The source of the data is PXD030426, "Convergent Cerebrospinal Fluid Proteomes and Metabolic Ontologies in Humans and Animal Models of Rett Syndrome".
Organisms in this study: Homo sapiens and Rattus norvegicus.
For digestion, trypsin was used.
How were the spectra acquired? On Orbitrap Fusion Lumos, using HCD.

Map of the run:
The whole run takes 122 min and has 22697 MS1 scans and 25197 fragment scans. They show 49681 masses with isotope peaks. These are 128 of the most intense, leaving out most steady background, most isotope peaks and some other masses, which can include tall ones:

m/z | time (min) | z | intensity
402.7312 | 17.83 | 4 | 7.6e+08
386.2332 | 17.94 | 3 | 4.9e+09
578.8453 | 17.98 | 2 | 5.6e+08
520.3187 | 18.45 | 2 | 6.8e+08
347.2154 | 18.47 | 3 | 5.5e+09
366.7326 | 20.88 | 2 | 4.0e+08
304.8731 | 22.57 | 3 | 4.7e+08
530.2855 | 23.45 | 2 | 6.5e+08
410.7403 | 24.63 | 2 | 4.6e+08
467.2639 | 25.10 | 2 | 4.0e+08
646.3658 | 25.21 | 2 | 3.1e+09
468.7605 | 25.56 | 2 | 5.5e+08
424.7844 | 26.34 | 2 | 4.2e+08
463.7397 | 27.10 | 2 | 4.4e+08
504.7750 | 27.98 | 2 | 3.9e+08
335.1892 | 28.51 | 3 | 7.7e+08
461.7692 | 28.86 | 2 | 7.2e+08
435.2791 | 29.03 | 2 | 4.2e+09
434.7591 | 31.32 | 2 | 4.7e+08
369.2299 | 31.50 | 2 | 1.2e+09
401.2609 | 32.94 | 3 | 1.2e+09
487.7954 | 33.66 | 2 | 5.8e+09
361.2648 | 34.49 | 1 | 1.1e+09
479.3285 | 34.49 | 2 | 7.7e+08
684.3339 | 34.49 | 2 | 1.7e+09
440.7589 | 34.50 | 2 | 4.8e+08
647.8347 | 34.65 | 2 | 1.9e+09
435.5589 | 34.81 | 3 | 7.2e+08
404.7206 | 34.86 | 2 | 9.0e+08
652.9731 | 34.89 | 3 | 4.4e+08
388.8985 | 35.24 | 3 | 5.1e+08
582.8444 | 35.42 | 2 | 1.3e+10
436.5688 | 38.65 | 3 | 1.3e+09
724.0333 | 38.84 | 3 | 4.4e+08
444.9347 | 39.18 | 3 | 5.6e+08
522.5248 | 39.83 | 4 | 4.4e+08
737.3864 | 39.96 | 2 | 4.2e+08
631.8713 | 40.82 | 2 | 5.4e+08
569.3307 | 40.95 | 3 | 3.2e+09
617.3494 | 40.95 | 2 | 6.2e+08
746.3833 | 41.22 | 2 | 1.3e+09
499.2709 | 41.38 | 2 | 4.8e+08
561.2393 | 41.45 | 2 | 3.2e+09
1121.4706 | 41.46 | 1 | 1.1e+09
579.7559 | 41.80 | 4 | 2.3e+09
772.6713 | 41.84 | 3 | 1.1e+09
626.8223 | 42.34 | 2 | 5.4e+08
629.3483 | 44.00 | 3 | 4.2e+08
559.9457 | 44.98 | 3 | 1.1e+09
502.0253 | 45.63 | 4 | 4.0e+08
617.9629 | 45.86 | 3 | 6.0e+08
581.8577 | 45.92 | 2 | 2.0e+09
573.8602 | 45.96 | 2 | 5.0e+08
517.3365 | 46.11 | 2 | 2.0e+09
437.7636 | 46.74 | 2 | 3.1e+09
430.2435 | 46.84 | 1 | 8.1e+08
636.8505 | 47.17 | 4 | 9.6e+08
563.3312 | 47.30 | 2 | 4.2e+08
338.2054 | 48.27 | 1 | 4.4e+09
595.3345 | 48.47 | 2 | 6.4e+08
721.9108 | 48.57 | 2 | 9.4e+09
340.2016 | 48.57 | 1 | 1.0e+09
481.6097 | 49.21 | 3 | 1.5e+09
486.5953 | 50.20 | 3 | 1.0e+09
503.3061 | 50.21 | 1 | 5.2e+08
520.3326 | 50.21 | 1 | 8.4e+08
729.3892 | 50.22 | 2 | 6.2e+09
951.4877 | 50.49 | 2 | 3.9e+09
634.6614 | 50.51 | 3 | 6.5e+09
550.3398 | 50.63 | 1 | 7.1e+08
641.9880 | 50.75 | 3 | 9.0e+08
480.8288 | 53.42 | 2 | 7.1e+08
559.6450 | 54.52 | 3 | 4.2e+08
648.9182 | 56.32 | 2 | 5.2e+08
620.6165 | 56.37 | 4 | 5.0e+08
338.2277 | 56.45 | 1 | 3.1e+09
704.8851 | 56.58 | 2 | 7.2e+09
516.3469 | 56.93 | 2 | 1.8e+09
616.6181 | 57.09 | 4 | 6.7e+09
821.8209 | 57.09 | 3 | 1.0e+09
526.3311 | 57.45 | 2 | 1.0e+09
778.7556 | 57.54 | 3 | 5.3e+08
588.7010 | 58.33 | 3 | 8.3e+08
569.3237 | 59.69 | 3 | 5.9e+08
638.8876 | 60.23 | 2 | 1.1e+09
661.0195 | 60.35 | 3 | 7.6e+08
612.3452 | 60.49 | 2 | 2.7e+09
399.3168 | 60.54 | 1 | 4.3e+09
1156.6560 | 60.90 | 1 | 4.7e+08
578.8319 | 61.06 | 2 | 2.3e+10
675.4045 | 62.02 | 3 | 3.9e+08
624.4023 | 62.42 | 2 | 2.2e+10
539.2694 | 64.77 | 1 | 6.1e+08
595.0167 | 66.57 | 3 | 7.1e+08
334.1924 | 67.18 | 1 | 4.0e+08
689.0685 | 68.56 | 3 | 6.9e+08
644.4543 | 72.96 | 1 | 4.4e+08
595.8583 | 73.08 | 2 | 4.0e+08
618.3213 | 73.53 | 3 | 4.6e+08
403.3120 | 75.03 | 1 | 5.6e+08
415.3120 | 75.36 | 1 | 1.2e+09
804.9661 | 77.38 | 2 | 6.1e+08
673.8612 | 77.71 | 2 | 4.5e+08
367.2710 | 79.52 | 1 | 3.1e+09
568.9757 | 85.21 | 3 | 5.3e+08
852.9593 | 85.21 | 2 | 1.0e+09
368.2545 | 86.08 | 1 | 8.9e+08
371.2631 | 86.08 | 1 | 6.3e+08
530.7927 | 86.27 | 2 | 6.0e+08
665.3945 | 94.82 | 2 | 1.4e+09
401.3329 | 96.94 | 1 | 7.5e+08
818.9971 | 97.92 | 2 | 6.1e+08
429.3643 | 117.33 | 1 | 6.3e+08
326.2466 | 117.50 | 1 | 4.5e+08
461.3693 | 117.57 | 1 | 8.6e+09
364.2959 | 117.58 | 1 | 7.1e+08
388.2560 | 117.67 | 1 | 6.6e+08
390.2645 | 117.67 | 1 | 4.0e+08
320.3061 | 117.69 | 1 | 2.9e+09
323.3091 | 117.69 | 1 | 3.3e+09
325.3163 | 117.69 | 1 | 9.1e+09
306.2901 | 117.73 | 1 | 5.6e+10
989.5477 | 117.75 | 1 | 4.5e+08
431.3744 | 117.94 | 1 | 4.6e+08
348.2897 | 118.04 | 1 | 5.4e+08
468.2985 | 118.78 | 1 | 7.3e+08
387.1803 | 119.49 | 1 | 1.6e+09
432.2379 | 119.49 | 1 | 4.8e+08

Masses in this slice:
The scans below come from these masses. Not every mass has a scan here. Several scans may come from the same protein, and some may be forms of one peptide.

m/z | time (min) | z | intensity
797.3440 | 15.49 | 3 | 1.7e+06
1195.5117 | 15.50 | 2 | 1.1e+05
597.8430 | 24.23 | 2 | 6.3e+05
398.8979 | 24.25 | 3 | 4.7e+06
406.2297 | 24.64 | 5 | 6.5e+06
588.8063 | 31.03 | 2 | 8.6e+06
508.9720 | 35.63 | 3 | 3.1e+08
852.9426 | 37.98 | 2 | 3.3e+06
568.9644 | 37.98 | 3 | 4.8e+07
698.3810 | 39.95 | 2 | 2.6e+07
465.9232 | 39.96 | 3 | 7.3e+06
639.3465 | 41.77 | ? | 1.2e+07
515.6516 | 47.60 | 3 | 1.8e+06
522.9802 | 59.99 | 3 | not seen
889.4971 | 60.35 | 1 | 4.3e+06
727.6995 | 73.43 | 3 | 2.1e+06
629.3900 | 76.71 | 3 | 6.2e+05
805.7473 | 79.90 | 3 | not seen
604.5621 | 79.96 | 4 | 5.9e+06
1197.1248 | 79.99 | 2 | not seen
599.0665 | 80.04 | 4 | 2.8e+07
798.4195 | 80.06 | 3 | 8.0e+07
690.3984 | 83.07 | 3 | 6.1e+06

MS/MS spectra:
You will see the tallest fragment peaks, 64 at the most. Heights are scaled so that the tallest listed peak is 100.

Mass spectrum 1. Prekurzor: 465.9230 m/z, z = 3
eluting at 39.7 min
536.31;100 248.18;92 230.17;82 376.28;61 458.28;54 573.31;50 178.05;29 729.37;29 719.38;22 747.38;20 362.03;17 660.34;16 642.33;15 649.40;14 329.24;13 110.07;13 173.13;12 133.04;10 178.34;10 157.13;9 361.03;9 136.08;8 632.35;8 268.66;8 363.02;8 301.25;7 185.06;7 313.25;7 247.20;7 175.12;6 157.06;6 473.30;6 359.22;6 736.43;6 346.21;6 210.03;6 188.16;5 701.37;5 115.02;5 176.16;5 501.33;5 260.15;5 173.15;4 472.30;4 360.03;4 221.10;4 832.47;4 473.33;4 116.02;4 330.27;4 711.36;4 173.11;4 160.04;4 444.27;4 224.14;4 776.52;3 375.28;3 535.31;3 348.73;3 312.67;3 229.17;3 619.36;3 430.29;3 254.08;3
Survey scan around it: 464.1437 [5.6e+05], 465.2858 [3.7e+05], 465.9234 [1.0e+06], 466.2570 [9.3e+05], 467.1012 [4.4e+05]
Potential peptides:
* [+229.1629]-K[+100.0160]DSSLC[+57.0215]K[+229.1629]	probable, 90%
Source protein: Serotransferrin (TF, P02787, Homo sapiens)
Fragment matches: y1+ = 376.28, y2+ = 536.31, y2++ = 268.66, y3+ = 649.40, y4+ = 736.43, b1+ = 458.28, b2+ = 573.31, b3+ = 660.34, b4+ = 747.38, y2-NH3++ = 260.15, b3-H2O+ = 642.33, b4-H2O+ = 729.37, a1+ = 430.29, a3+ = 632.35, a4+ = 719.38, C(cam) immonium = 133.04, intact tag = 230.17

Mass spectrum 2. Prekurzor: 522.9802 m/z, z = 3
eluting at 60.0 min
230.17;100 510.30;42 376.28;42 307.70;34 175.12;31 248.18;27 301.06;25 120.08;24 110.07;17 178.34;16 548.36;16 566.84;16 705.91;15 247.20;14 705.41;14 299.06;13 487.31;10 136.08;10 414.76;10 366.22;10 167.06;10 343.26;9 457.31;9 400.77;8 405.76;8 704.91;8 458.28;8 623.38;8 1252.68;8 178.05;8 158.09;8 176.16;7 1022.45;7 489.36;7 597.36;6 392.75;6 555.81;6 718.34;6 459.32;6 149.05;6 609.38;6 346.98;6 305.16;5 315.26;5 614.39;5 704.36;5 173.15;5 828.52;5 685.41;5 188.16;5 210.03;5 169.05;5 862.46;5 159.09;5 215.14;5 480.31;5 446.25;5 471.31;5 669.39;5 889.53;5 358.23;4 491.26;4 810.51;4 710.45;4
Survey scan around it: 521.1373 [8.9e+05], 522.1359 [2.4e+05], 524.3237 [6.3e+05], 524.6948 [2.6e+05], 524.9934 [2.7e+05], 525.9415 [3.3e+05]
Potential peptides:
* [+229.1629]-SETK[+229.1629]DLLFR	confident, 98%
Source protein: Serotransferrin (TF, P02787, Homo sapiens)
Fragment matches: y1+ = 175.12, y4+ = 548.36, b2+ = 446.25, b5++ = 510.30, b6++ = 566.84, b7++ = 623.38, y1-NH3+ = 158.09, y2-NH3+ = 305.16, F immonium = 120.08, intact tag = 230.17

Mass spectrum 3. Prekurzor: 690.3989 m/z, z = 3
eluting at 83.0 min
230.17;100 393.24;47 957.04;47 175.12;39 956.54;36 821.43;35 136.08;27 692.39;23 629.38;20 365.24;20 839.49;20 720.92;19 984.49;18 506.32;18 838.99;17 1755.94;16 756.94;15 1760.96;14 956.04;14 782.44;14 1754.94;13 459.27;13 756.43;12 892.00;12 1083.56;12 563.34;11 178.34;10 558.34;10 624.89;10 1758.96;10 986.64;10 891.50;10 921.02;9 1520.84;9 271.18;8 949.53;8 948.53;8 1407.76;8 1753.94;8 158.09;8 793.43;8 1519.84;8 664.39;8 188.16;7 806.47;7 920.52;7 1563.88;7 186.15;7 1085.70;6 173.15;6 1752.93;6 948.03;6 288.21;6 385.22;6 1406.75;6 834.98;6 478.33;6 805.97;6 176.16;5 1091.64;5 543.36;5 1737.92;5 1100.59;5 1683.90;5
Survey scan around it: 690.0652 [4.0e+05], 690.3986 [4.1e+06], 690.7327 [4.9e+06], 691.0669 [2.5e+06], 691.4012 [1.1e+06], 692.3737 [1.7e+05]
Potential peptides:
* [+229.1629]-YLGEEYVK[+229.1629]AVGNLR	confident, 99%
Source protein: Serotransferrin (TF, P02787, Homo sapiens)
Fragment matches: y1+ = 175.12, y2+ = 288.21, y4+ = 459.27, y5+ = 558.34, y6+ = 629.38, y7+ = 986.64, y8+ = 1085.70, y8++ = 543.36, y9++ = 624.89, y12+ = 1563.88, y12++ = 782.44, y13++ = 838.99, b1+ = 393.24, b2+ = 506.32, b3+ = 563.34, b4+ = 692.39, b5+ = 821.43, b6+ = 984.49, b7+ = 1083.56, b8++ = 720.92, b9++ = 756.43, b10++ = 805.97, b12++ = 891.50, y1-NH3+ = 158.09, y2-NH3+ = 271.18, y3-NH3+ = 385.22, a1+ = 365.24, a2+ = 478.33, a4+ = 664.39, a5+ = 793.43, Y immonium = 136.08, intact tag = 230.17, b9++ iso1 = 756.94, b10++ iso1 = 806.47, y13++ iso1 = 839.49, b12++ iso1 = 892.00

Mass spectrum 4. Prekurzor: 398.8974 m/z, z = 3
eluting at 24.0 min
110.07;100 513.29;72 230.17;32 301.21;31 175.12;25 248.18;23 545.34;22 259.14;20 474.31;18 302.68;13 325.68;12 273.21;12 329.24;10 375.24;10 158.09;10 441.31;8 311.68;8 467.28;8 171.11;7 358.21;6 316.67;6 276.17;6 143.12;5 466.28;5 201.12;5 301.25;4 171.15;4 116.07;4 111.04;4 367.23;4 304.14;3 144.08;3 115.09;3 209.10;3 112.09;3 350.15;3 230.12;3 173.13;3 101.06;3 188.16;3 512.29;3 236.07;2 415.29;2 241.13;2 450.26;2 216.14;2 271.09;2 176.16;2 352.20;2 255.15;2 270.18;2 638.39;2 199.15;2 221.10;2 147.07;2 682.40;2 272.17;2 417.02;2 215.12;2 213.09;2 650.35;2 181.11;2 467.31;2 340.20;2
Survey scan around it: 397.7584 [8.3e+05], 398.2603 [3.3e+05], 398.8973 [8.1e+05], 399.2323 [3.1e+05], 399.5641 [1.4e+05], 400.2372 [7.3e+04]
Potential peptides:
* [+229.1629]-APN[+0.9840]HAVVTR	confident, 98%
Source protein: Serotransferrin (TF, P02787, Homo sapiens)
Fragment matches: y1+ = 175.12, y2+ = 276.17, y3+ = 375.24, y4+ = 474.31, y5+ = 545.34, y6+ = 682.40, b1+ = 301.21, b3+ = 513.29, b4+ = 650.35, b4++ = 325.68, y1-NH3+ = 158.09, y2-NH3+ = 259.14, y3-NH3+ = 358.21, b4-H2O++ = 316.67, a1+ = 273.21, internal AV-CO = 143.12, internal AV = 171.11, internal VV-CO = 171.15, internal VT-CO = 173.13, internal HA-CO = 181.11, internal VV = 199.15, internal VT = 201.12, internal HA = 209.10, internal PN[+0.9840] = 213.09, internal AVV = 270.18, internal PN[+0.9840]H = 350.15, H immonium = 110.07, R-NH3 immonium = 112.09, intact tag = 230.17

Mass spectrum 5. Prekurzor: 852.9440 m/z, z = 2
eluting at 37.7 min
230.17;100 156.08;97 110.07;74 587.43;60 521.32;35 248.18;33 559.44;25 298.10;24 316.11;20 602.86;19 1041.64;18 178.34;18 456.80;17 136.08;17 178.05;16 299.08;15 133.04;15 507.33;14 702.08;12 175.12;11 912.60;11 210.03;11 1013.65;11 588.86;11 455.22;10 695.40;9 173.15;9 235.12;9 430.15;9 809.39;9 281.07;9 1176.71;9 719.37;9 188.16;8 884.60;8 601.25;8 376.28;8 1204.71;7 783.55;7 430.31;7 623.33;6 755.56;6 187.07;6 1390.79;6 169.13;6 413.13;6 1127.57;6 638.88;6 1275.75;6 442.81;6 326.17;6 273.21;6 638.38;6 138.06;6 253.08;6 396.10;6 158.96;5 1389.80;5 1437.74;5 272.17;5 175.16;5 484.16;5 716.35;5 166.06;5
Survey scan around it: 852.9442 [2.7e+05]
Potential peptides:
* [+229.1629]-K[+229.1629]PVEEYANC[+57.0215]H	confident, 99%
Source protein: Serotransferrin (TF, P02787, Homo sapiens)
Fragment matches: y1+ = 156.08, y2+ = 316.11, y3+ = 430.15, b1+ = 587.43, b3+ = 783.55, b4+ = 912.60, b5+ = 1041.64, b5++ = 521.32, b6+ = 1204.71, b6++ = 602.86, b7+ = 1275.75, b7++ = 638.38, b8+ = 1389.80, b8++ = 695.40, y2-H2O+ = 298.10, y3-NH3+ = 413.13, y4-NH3+ = 484.16, a1+ = 559.44, a3+ = 755.56, a4+ = 884.60, a5+ = 1013.65, a6+ = 1176.71, internal PVE = 326.17, internal PVEE = 455.22, H immonium = 110.07, C(cam) immonium = 133.04, Y immonium = 136.08, intact tag = 230.17, b7++ iso1 = 638.88

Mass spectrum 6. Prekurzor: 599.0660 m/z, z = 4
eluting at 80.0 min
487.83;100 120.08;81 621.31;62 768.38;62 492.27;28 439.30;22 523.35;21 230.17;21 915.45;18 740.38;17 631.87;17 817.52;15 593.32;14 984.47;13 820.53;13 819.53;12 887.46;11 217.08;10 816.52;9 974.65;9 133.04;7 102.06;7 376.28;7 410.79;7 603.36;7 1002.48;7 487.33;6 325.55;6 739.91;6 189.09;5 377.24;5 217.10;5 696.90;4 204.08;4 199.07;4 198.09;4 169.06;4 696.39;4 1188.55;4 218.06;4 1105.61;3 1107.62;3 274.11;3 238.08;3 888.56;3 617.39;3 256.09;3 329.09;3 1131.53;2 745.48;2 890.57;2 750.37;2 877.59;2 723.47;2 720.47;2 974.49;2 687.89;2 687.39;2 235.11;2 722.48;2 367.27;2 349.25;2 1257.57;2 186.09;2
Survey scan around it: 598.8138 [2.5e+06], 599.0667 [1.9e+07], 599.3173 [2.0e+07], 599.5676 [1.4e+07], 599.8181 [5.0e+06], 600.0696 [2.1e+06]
Potential peptides:
* [+229.1629]-FDEFFSEGC[+57.0215]APGSK[+229.1629]K[+229.1629]	confident, 99%
Source protein: Serotransferrin (TF, P02787, Homo sapiens)
Fragment matches: y1+ = 376.28, y2++ = 367.27, y3++ = 410.79, y4+ = 877.59, y4++ = 439.30, y5+ = 974.65, y5++ = 487.83, y5+++ = 325.55, y6++ = 523.35, y7++ = 603.36, y8++ = 631.87, y9++ = 696.39, y10++ = 739.91, b1+ = 377.24, b2+ = 492.27, b3+ = 621.31, b4+ = 768.38, b5+ = 915.45, b6+ = 1002.48, b7+ = 1131.53, b8+ = 1188.55, y9-H2O++ = 687.39, b4-H2O+ = 750.37, b6-H2O+ = 984.47, a1+ = 349.25, a3+ = 593.32, a4+ = 740.38, a5+ = 887.46, a6+ = 974.49, internal SE-CO = 189.09, internal SE-H2O = 199.07, internal SE = 217.08, internal FS-H2O = 217.10, internal GC[+57.0215] = 218.06, internal FS = 235.11, internal SEG-H2O = 256.09, internal SEG = 274.11, E immonium = 102.06, F immonium = 120.08, C(cam) immonium = 133.04, intact tag = 230.17, y9-H2O++ iso1 = 687.89, y9++ iso1 = 696.90

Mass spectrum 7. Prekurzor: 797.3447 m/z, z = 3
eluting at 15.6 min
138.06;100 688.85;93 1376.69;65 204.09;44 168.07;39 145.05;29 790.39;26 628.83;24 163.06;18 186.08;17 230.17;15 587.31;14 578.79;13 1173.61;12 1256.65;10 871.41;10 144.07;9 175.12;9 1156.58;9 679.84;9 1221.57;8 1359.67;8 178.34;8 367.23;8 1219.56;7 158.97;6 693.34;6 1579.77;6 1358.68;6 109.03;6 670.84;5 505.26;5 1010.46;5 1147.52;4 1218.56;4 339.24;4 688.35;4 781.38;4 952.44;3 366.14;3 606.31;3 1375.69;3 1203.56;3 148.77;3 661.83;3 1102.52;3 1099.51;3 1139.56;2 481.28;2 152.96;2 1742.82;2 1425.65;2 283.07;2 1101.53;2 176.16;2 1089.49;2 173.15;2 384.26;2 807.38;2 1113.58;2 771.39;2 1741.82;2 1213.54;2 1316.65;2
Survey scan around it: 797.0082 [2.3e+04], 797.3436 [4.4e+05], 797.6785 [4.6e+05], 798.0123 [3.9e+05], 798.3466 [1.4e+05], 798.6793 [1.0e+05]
Potential peptides:
* [+229.1629]-HN[+1216.4229]STGC[+57.0215]LR	probable, 90%
Source protein: Clusterin (CLU, P10909, Homo sapiens)
Fragment matches: y1+ = 175.12, y4+ = 505.26, y5+ = 606.31, y6+ = 693.34, y7+ = 807.38, b1+ = 367.23, b2+ = 481.28, a1+ = 339.24, ox HexNAc fragment = 138.06, ox HexNAc fragment = 144.07, ox HexNAc-2H2O = 168.07, ox HexNAc-H2O = 186.08, ox HexNAc = 204.09, ox HexHexNAc = 366.14, Y0++ = 587.31, Y1++ = 688.85, Y2++ = 790.39, Y3++ = 871.41, Y4++ = 952.44, Y0+ = 1173.61, Y1+ = 1376.69, Y2+ = 1579.77, Y3+ = 1741.82, intact tag = 230.17, Y3+ iso1 = 1742.82

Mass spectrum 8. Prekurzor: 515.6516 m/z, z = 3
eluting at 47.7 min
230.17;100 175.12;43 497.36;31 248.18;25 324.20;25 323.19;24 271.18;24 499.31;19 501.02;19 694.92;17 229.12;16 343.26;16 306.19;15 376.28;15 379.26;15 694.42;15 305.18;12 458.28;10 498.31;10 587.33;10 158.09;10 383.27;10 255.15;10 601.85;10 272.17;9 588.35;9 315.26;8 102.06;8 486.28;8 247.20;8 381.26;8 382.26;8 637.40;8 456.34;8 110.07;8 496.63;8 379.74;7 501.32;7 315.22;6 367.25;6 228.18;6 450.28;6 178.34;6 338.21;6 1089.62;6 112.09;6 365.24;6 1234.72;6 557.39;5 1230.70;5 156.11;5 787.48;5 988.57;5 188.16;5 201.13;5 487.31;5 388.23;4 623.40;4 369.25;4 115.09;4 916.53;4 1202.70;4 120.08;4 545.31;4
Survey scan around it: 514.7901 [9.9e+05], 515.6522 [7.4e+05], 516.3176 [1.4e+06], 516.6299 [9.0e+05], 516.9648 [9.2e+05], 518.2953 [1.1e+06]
Potential peptides:
* [+229.1629]-LLTTEEK[+229.1629]PR	confident, 99%
Source protein: Proline-rich acidic protein 1 (PRAP1, Q96NZ9, Homo sapiens)
Fragment matches: y1+ = 175.12, y2+ = 272.17, y3++ = 315.22, y4++ = 379.74, y6+ = 988.57, y7+ = 1089.62, y7++ = 545.31, y8+ = 1202.70, y8++ = 601.85, b1+ = 343.26, b2+ = 456.34, b3+ = 557.39, b5+ = 787.48, b6+ = 916.53, b7++ = 637.40, y1-NH3+ = 158.09, y2-NH3+ = 255.15, y6-NH3++ = 486.28, a1+ = 315.26, E immonium = 102.06, R-NH3 immonium = 112.09, intact tag = 230.17

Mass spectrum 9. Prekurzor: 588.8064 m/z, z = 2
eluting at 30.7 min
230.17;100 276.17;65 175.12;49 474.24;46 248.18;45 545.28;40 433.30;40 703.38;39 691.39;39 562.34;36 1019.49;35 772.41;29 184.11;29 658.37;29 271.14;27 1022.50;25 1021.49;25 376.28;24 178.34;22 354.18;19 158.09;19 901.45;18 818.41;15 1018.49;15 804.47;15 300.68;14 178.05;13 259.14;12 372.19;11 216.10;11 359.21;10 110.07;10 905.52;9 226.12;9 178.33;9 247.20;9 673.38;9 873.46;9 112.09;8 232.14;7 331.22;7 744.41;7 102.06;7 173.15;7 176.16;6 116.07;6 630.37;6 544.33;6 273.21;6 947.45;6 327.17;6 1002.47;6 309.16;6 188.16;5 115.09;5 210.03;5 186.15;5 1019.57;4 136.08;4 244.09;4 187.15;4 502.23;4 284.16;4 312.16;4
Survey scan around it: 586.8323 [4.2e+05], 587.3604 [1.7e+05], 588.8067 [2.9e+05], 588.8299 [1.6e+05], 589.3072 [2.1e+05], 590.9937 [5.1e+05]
Potential peptides:
* [+229.1629]-EDALNETR	confident, 99%
Source protein: Clusterin (CLU, P10909, Homo sapiens)
Fragment matches: y1+ = 175.12, y2+ = 276.17, y6+ = 703.38, y7+ = 818.41, b1+ = 359.21, b2+ = 474.24, b3+ = 545.28, b4+ = 658.37, b5+ = 772.41, b6+ = 901.45, y1-NH3+ = 158.09, y2-NH3+ = 259.14, y4-NH3+ = 502.23, a1+ = 331.22, a4+ = 630.37, a5+ = 744.41, a6+ = 873.46, E immonium = 102.06, R-NH3 immonium = 112.09, intact tag = 230.17

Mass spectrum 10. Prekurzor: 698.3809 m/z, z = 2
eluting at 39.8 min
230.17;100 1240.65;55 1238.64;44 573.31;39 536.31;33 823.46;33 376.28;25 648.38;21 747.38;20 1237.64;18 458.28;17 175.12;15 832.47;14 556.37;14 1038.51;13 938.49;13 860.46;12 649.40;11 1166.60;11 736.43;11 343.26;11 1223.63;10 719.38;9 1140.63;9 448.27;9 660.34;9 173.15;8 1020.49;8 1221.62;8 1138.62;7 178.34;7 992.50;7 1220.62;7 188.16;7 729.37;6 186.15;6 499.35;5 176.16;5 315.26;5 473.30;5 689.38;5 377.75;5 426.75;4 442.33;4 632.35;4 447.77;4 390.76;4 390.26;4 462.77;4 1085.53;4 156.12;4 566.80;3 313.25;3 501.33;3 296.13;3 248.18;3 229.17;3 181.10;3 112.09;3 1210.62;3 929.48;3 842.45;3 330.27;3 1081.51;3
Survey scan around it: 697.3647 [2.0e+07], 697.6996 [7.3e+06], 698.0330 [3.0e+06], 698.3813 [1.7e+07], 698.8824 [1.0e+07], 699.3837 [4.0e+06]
Same neutral mass as scan 1, in a different charge state and at about the same time. The peaks in common include scan 1's b1+, b2+, b3+, b4+, y1+, y2+, y3+ and y4+.
Potential peptides:
* [+229.1629]-K[+100.0160]DSSLC[+57.0215]K[+229.1629]	probable, 90%
Source protein: Serotransferrin (TF, P02787, Homo sapiens)
Fragment matches: y1+ = 376.28, y2+ = 536.31, y3+ = 649.40, y4+ = 736.43, y5+ = 823.46, y6+ = 938.49, b1+ = 458.28, b2+ = 573.31, b3+ = 660.34, b4+ = 747.38, b5+ = 860.46, b6+ = 1020.49, b4-H2O+ = 729.37, b5-H2O+ = 842.45, a3+ = 632.35, a4+ = 719.38, a5+ = 832.47, a6+ = 992.50, p-H2O++ = 689.38, intact tag = 230.17

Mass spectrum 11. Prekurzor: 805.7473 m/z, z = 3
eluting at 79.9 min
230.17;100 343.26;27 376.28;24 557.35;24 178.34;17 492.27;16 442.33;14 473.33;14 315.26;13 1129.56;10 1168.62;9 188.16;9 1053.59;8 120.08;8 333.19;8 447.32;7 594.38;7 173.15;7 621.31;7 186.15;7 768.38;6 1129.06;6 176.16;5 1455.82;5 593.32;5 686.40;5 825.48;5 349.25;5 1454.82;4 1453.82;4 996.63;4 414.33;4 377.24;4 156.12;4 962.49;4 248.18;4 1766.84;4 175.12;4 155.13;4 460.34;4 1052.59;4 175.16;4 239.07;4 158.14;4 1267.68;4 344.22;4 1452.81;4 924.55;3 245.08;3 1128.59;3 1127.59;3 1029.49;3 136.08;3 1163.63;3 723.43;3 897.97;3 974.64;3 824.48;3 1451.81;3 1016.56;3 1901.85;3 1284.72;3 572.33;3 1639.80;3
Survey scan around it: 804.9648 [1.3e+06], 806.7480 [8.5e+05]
Potential peptides:
* [+229.1629]-FDEFFSEGC[+57.0215]APGSK[+229.1629]K[+229.1629] with a sodium ion in place of a proton (+21.982 Da) (unlocalised)	possible, 40%
Source protein: Serotransferrin (TF, P02787, Homo sapiens), if the peptide is right
Fragment matches: y1+ = 376.28, y5+ = 974.64, y12++ = 897.97, y13++ = 962.49, b1+ = 377.24, b2+ = 492.27, b3+ = 621.31, b4+ = 768.38, a1+ = 349.25, a3+ = 593.32, F immonium = 120.08, intact tag = 230.17

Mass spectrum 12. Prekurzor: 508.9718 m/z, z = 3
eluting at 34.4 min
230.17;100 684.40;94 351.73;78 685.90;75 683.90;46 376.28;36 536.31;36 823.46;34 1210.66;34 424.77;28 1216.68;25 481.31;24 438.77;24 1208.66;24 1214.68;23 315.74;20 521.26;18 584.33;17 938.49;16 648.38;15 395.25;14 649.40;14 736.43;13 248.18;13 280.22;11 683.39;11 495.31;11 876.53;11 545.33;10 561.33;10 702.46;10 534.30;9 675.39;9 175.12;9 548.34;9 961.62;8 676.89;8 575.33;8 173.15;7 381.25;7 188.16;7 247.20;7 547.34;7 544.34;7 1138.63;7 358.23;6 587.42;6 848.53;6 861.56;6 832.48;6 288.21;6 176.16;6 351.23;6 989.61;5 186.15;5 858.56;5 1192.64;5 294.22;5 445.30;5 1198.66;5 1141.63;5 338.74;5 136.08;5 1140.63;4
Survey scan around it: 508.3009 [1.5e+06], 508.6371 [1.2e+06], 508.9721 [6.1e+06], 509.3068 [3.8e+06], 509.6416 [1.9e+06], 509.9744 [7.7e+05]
Against scan 10, the neutral mass is about 129.15 Da heavier. The peaks in common include scan 10's y1+, y2+, y3+, y4+, y5+ and y6+. Moved by the same mass: that scan's b2+ to 702.46, b4+ to 876.53, b5+ to 989.61.
Potential peptides:
* [+229.1629]-K[+229.1629]DSSLC[+57.0215]K[+229.1629]	confident, 99%
Source protein: Serotransferrin (TF, P02787, Homo sapiens)
Fragment matches: y1+ = 376.28, y2+ = 536.31, y3+ = 649.40, y4+ = 736.43, y5+ = 823.46, y6+ = 938.49, b1++ = 294.22, b2+ = 702.46, b2++ = 351.73, b3++ = 395.25, b4+ = 876.53, b4++ = 438.77, b5+ = 989.61, b5++ = 495.31, b6++ = 575.33, a4+ = 848.53, a5+ = 961.62, intact tag = 230.17

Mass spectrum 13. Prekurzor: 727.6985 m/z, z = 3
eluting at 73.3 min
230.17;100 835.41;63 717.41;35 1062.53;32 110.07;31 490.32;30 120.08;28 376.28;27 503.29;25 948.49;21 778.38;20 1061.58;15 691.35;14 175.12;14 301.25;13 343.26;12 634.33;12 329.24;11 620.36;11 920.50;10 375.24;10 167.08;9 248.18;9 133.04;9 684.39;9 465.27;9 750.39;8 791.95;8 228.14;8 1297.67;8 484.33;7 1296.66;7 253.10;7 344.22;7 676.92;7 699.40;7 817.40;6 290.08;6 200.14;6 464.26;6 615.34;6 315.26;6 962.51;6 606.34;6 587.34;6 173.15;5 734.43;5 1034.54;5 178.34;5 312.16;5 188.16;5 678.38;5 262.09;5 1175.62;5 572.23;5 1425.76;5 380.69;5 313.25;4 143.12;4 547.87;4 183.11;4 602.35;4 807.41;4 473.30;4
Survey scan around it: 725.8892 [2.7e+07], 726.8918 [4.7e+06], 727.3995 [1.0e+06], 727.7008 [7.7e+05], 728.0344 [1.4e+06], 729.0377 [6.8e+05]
Potential peptides:
* [+229.1629]-LC[+57.0215]MGSGLNLC[+57.0215]EP[+15.9949]NNK[+229.1629]	likely, 70%
Source protein: Serotransferrin (TF, P02787, Homo sapiens), if the peptide is right
Fragment matches: y1+ = 376.28, y2+ = 490.32, y4+ = 717.41, b1+ = 343.26, b2+ = 503.29, b3+ = 634.33, b4+ = 691.35, b5+ = 778.38, b6+ = 835.41, b7+ = 948.49, b8+ = 1062.53, b9+ = 1175.62, y2-NH3+ = 473.30, y3-NH3+ = 587.34, y4-H2O+ = 699.40, b6-H2O+ = 817.40, a1+ = 315.26, a3+ = 606.34, a5+ = 750.39, a6+ = 807.41, a7+ = 920.50, a8+ = 1034.54, internal LN-CO = 200.14, internal LN = 228.14, internal C[+57.0215]E-CO = 262.09, internal C[+57.0215]E = 290.08, C(cam) immonium = 133.04, intact tag = 230.17

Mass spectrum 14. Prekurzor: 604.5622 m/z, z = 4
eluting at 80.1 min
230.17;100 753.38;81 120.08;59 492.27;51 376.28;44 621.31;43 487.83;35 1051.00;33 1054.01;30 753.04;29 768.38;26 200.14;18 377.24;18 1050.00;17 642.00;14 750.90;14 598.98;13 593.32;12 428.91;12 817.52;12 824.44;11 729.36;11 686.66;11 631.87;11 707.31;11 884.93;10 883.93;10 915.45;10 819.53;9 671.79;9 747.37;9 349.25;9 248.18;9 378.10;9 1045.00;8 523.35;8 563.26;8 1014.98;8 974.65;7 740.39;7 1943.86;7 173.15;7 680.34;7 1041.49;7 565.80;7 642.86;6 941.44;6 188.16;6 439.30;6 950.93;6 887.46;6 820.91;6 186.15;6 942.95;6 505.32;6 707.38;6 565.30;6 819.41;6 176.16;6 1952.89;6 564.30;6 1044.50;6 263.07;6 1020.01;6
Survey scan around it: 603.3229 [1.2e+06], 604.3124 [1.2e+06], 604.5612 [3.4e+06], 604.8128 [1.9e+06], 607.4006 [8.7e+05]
Compared with scan 6, the neutral mass is about 21.98 Da heavier. Shared peaks include that scan's b4+, b5+, y1+, y4++, y5+, y5++, y6++ and y8++. Moved by the same mass, divided by the ion's charge: that scan's y9++ to 707.38, y10++ to 750.90.
Potential peptides:
* [+229.1629]-FDEFFSEGC[+57.0215]APGSK[+229.1629]K[+229.1629] and a sodium ion in place of a proton (+21.982 Da), position not fixed by the fragments	probable, 90%
Source protein: Serotransferrin (TF, P02787, Homo sapiens)
Fragment matches: y1+ = 376.28, y4++ = 439.30, y5+ = 974.65, y5++ = 487.83, y6++ = 523.35, y8++ = 631.87, y9++ = 707.38, y10++ = 750.90, y11++ = 824.44, y12+++ = 598.98, y13+++ = 642.00, y14++ = 1020.01, y14+++ = 680.34, b1+ = 377.24, b2+ = 492.27, b3+ = 621.31, b4+ = 768.38, b5+ = 915.45, a1+ = 349.25, a3+ = 593.32, a4+ = 740.39, a5+ = 887.46, F immonium = 120.08, intact tag = 230.17

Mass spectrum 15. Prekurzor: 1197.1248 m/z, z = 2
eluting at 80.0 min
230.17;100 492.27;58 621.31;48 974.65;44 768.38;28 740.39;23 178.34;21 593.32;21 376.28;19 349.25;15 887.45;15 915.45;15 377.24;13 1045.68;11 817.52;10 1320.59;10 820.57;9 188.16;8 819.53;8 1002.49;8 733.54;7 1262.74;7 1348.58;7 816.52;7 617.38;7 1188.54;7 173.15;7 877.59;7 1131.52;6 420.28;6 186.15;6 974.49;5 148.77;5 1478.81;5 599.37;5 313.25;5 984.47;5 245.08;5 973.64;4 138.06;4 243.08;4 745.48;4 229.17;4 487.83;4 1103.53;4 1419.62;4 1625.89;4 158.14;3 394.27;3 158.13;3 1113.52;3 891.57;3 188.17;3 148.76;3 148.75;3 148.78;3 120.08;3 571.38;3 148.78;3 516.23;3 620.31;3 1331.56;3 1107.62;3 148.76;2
Same neutral mass as scan 6, in a different charge state and at about the same time. Recurring here: that scan's b4+, b5+, b6+, b7+, b8+, y1+, y4+ and y5+.
Potential peptides:
* [+229.1629]-FDEFFSEGC[+57.0215]APGSK[+229.1629]K[+229.1629]	confident, 99%
Source protein: Serotransferrin (TF, P02787, Homo sapiens)
Fragment matches: y1+ = 376.28, y2+ = 733.54, y3+ = 820.57, y4+ = 877.59, y5+ = 974.65, y6+ = 1045.68, y8+ = 1262.74, y10+ = 1478.81, y11+ = 1625.89, b1+ = 377.24, b2+ = 492.27, b3+ = 621.31, b4+ = 768.38, b5+ = 915.45, b6+ = 1002.49, b7+ = 1131.52, b8+ = 1188.54, b9+ = 1348.58, b10+ = 1419.62, b6-H2O+ = 984.47, b7-H2O+ = 1113.52, a1+ = 349.25, a3+ = 593.32, a4+ = 740.39, a5+ = 887.45, a6+ = 974.49, a7+ = 1103.53, a9+ = 1320.59, internal DE = 245.08, internal PGSK[+229.1629] = 599.37, F immonium = 120.08, intact tag = 230.17

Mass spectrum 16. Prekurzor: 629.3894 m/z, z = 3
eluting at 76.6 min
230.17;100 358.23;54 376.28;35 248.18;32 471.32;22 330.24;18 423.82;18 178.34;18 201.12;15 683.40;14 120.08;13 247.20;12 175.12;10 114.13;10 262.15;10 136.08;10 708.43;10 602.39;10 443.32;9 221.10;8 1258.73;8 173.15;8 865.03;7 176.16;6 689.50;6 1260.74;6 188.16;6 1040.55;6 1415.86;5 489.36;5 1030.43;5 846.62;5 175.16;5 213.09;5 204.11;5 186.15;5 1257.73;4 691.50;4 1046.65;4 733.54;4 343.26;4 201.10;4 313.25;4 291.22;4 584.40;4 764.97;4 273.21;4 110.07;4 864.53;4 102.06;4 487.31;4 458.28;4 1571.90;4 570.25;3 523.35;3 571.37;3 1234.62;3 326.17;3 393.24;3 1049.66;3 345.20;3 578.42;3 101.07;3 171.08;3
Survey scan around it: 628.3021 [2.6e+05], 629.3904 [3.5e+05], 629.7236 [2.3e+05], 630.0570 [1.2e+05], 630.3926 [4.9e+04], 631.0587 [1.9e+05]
Potential peptides:
* [+229.1629]-QLPDLEDLK[+229.1629]K[+229.1629]	confident, 99%
Source protein: Carbohydrate sulfotransferase 15 (CHST15, Q7LFX5, Homo sapiens)
Fragment matches: y1+ = 376.28, y2+ = 733.54, y3+ = 846.62, y3++ = 423.82, y6++ = 602.39, y8+ = 1415.86, y8++ = 708.43, y9++ = 764.97, b1+ = 358.23, b2+ = 471.32, b4+ = 683.40, b7+ = 1040.55, a1+ = 330.24, a2+ = 443.32, internal LPD = 326.17, internal PDLED = 570.25, Q immonium = 101.07, E immonium = 102.06, intact tag = 230.17

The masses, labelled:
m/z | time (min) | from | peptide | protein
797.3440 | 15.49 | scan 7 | [+229.1629]-HN[+1216.4229]STGC[+57.0215]LR | CLU
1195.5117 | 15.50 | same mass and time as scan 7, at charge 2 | [+229.1629]-HN[+1216.4229]STGC[+57.0215]LR | CLU
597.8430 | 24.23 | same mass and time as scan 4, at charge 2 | [+229.1629]-APN[+0.9840]HAVVTR | TF
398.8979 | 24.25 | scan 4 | [+229.1629]-APN[+0.9840]HAVVTR | TF
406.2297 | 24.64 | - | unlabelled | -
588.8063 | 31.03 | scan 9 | [+229.1629]-EDALNETR | CLU
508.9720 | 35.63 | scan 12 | [+229.1629]-K[+229.1629]DSSLC[+57.0215]K[+229.1629] | TF
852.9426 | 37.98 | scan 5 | [+229.1629]-K[+229.1629]PVEEYANC[+57.0215]H | TF
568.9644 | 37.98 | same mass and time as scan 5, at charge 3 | [+229.1629]-K[+229.1629]PVEEYANC[+57.0215]H | TF
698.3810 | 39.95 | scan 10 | [+229.1629]-K[+100.0160]DSSLC[+57.0215]K[+229.1629] | TF
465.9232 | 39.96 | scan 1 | [+229.1629]-K[+100.0160]DSSLC[+57.0215]K[+229.1629] | TF
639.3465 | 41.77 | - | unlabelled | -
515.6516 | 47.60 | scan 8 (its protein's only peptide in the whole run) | [+229.1629]-LLTTEEK[+229.1629]PR | PRAP1 (rests on one peptide)
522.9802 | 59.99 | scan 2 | [+229.1629]-SETK[+229.1629]DLLFR | TF
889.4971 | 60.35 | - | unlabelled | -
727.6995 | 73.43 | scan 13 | [+229.1629]-LC[+57.0215]MGSGLNLC[+57.0215]EP[+15.9949]NNK[+229.1629] (uncertain) | TF, if the peptide is right
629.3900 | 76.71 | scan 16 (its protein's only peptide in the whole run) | [+229.1629]-QLPDLEDLK[+229.1629]K[+229.1629] | CHST15 (rests on one peptide)
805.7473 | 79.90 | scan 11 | [+229.1629]-FDEFFSEGC[+57.0215]APGSK[+229.1629]K[+229.1629] and a sodium ion in place of a proton (+21.982 Da), position not fixed by the fragments (only a guess) | TF, if the peptide is right
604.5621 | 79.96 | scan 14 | [+229.1629]-FDEFFSEGC[+57.0215]APGSK[+229.1629]K[+229.1629] + a sodium ion in place of a proton (+21.982 Da) (site open) | TF
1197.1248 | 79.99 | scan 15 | [+229.1629]-FDEFFSEGC[+57.0215]APGSK[+229.1629]K[+229.1629] | TF
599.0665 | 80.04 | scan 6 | [+229.1629]-FDEFFSEGC[+57.0215]APGSK[+229.1629]K[+229.1629] | TF
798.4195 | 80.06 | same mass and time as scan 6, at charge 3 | [+229.1629]-FDEFFSEGC[+57.0215]APGSK[+229.1629]K[+229.1629] | TF
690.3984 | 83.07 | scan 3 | [+229.1629]-YLGEEYVK[+229.1629]AVGNLR | TF

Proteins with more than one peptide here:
- Scans 1, 2, 3, 4, 5, 6, 10, 12, 14 and 15: 6 peptides of Serotransferrin (TF, P02787, Homo sapiens). These scans cover residues 495-515, 588-597, 601-609, 643-651 and 669-682 of its 698 residues. Scans 11 and 13 may belong here too.
- Scans 7 and 9: 2 peptides of Clusterin (CLU, P10909, Homo sapiens). These scans cover residues 82-89 and 290-297 of its 449 residues.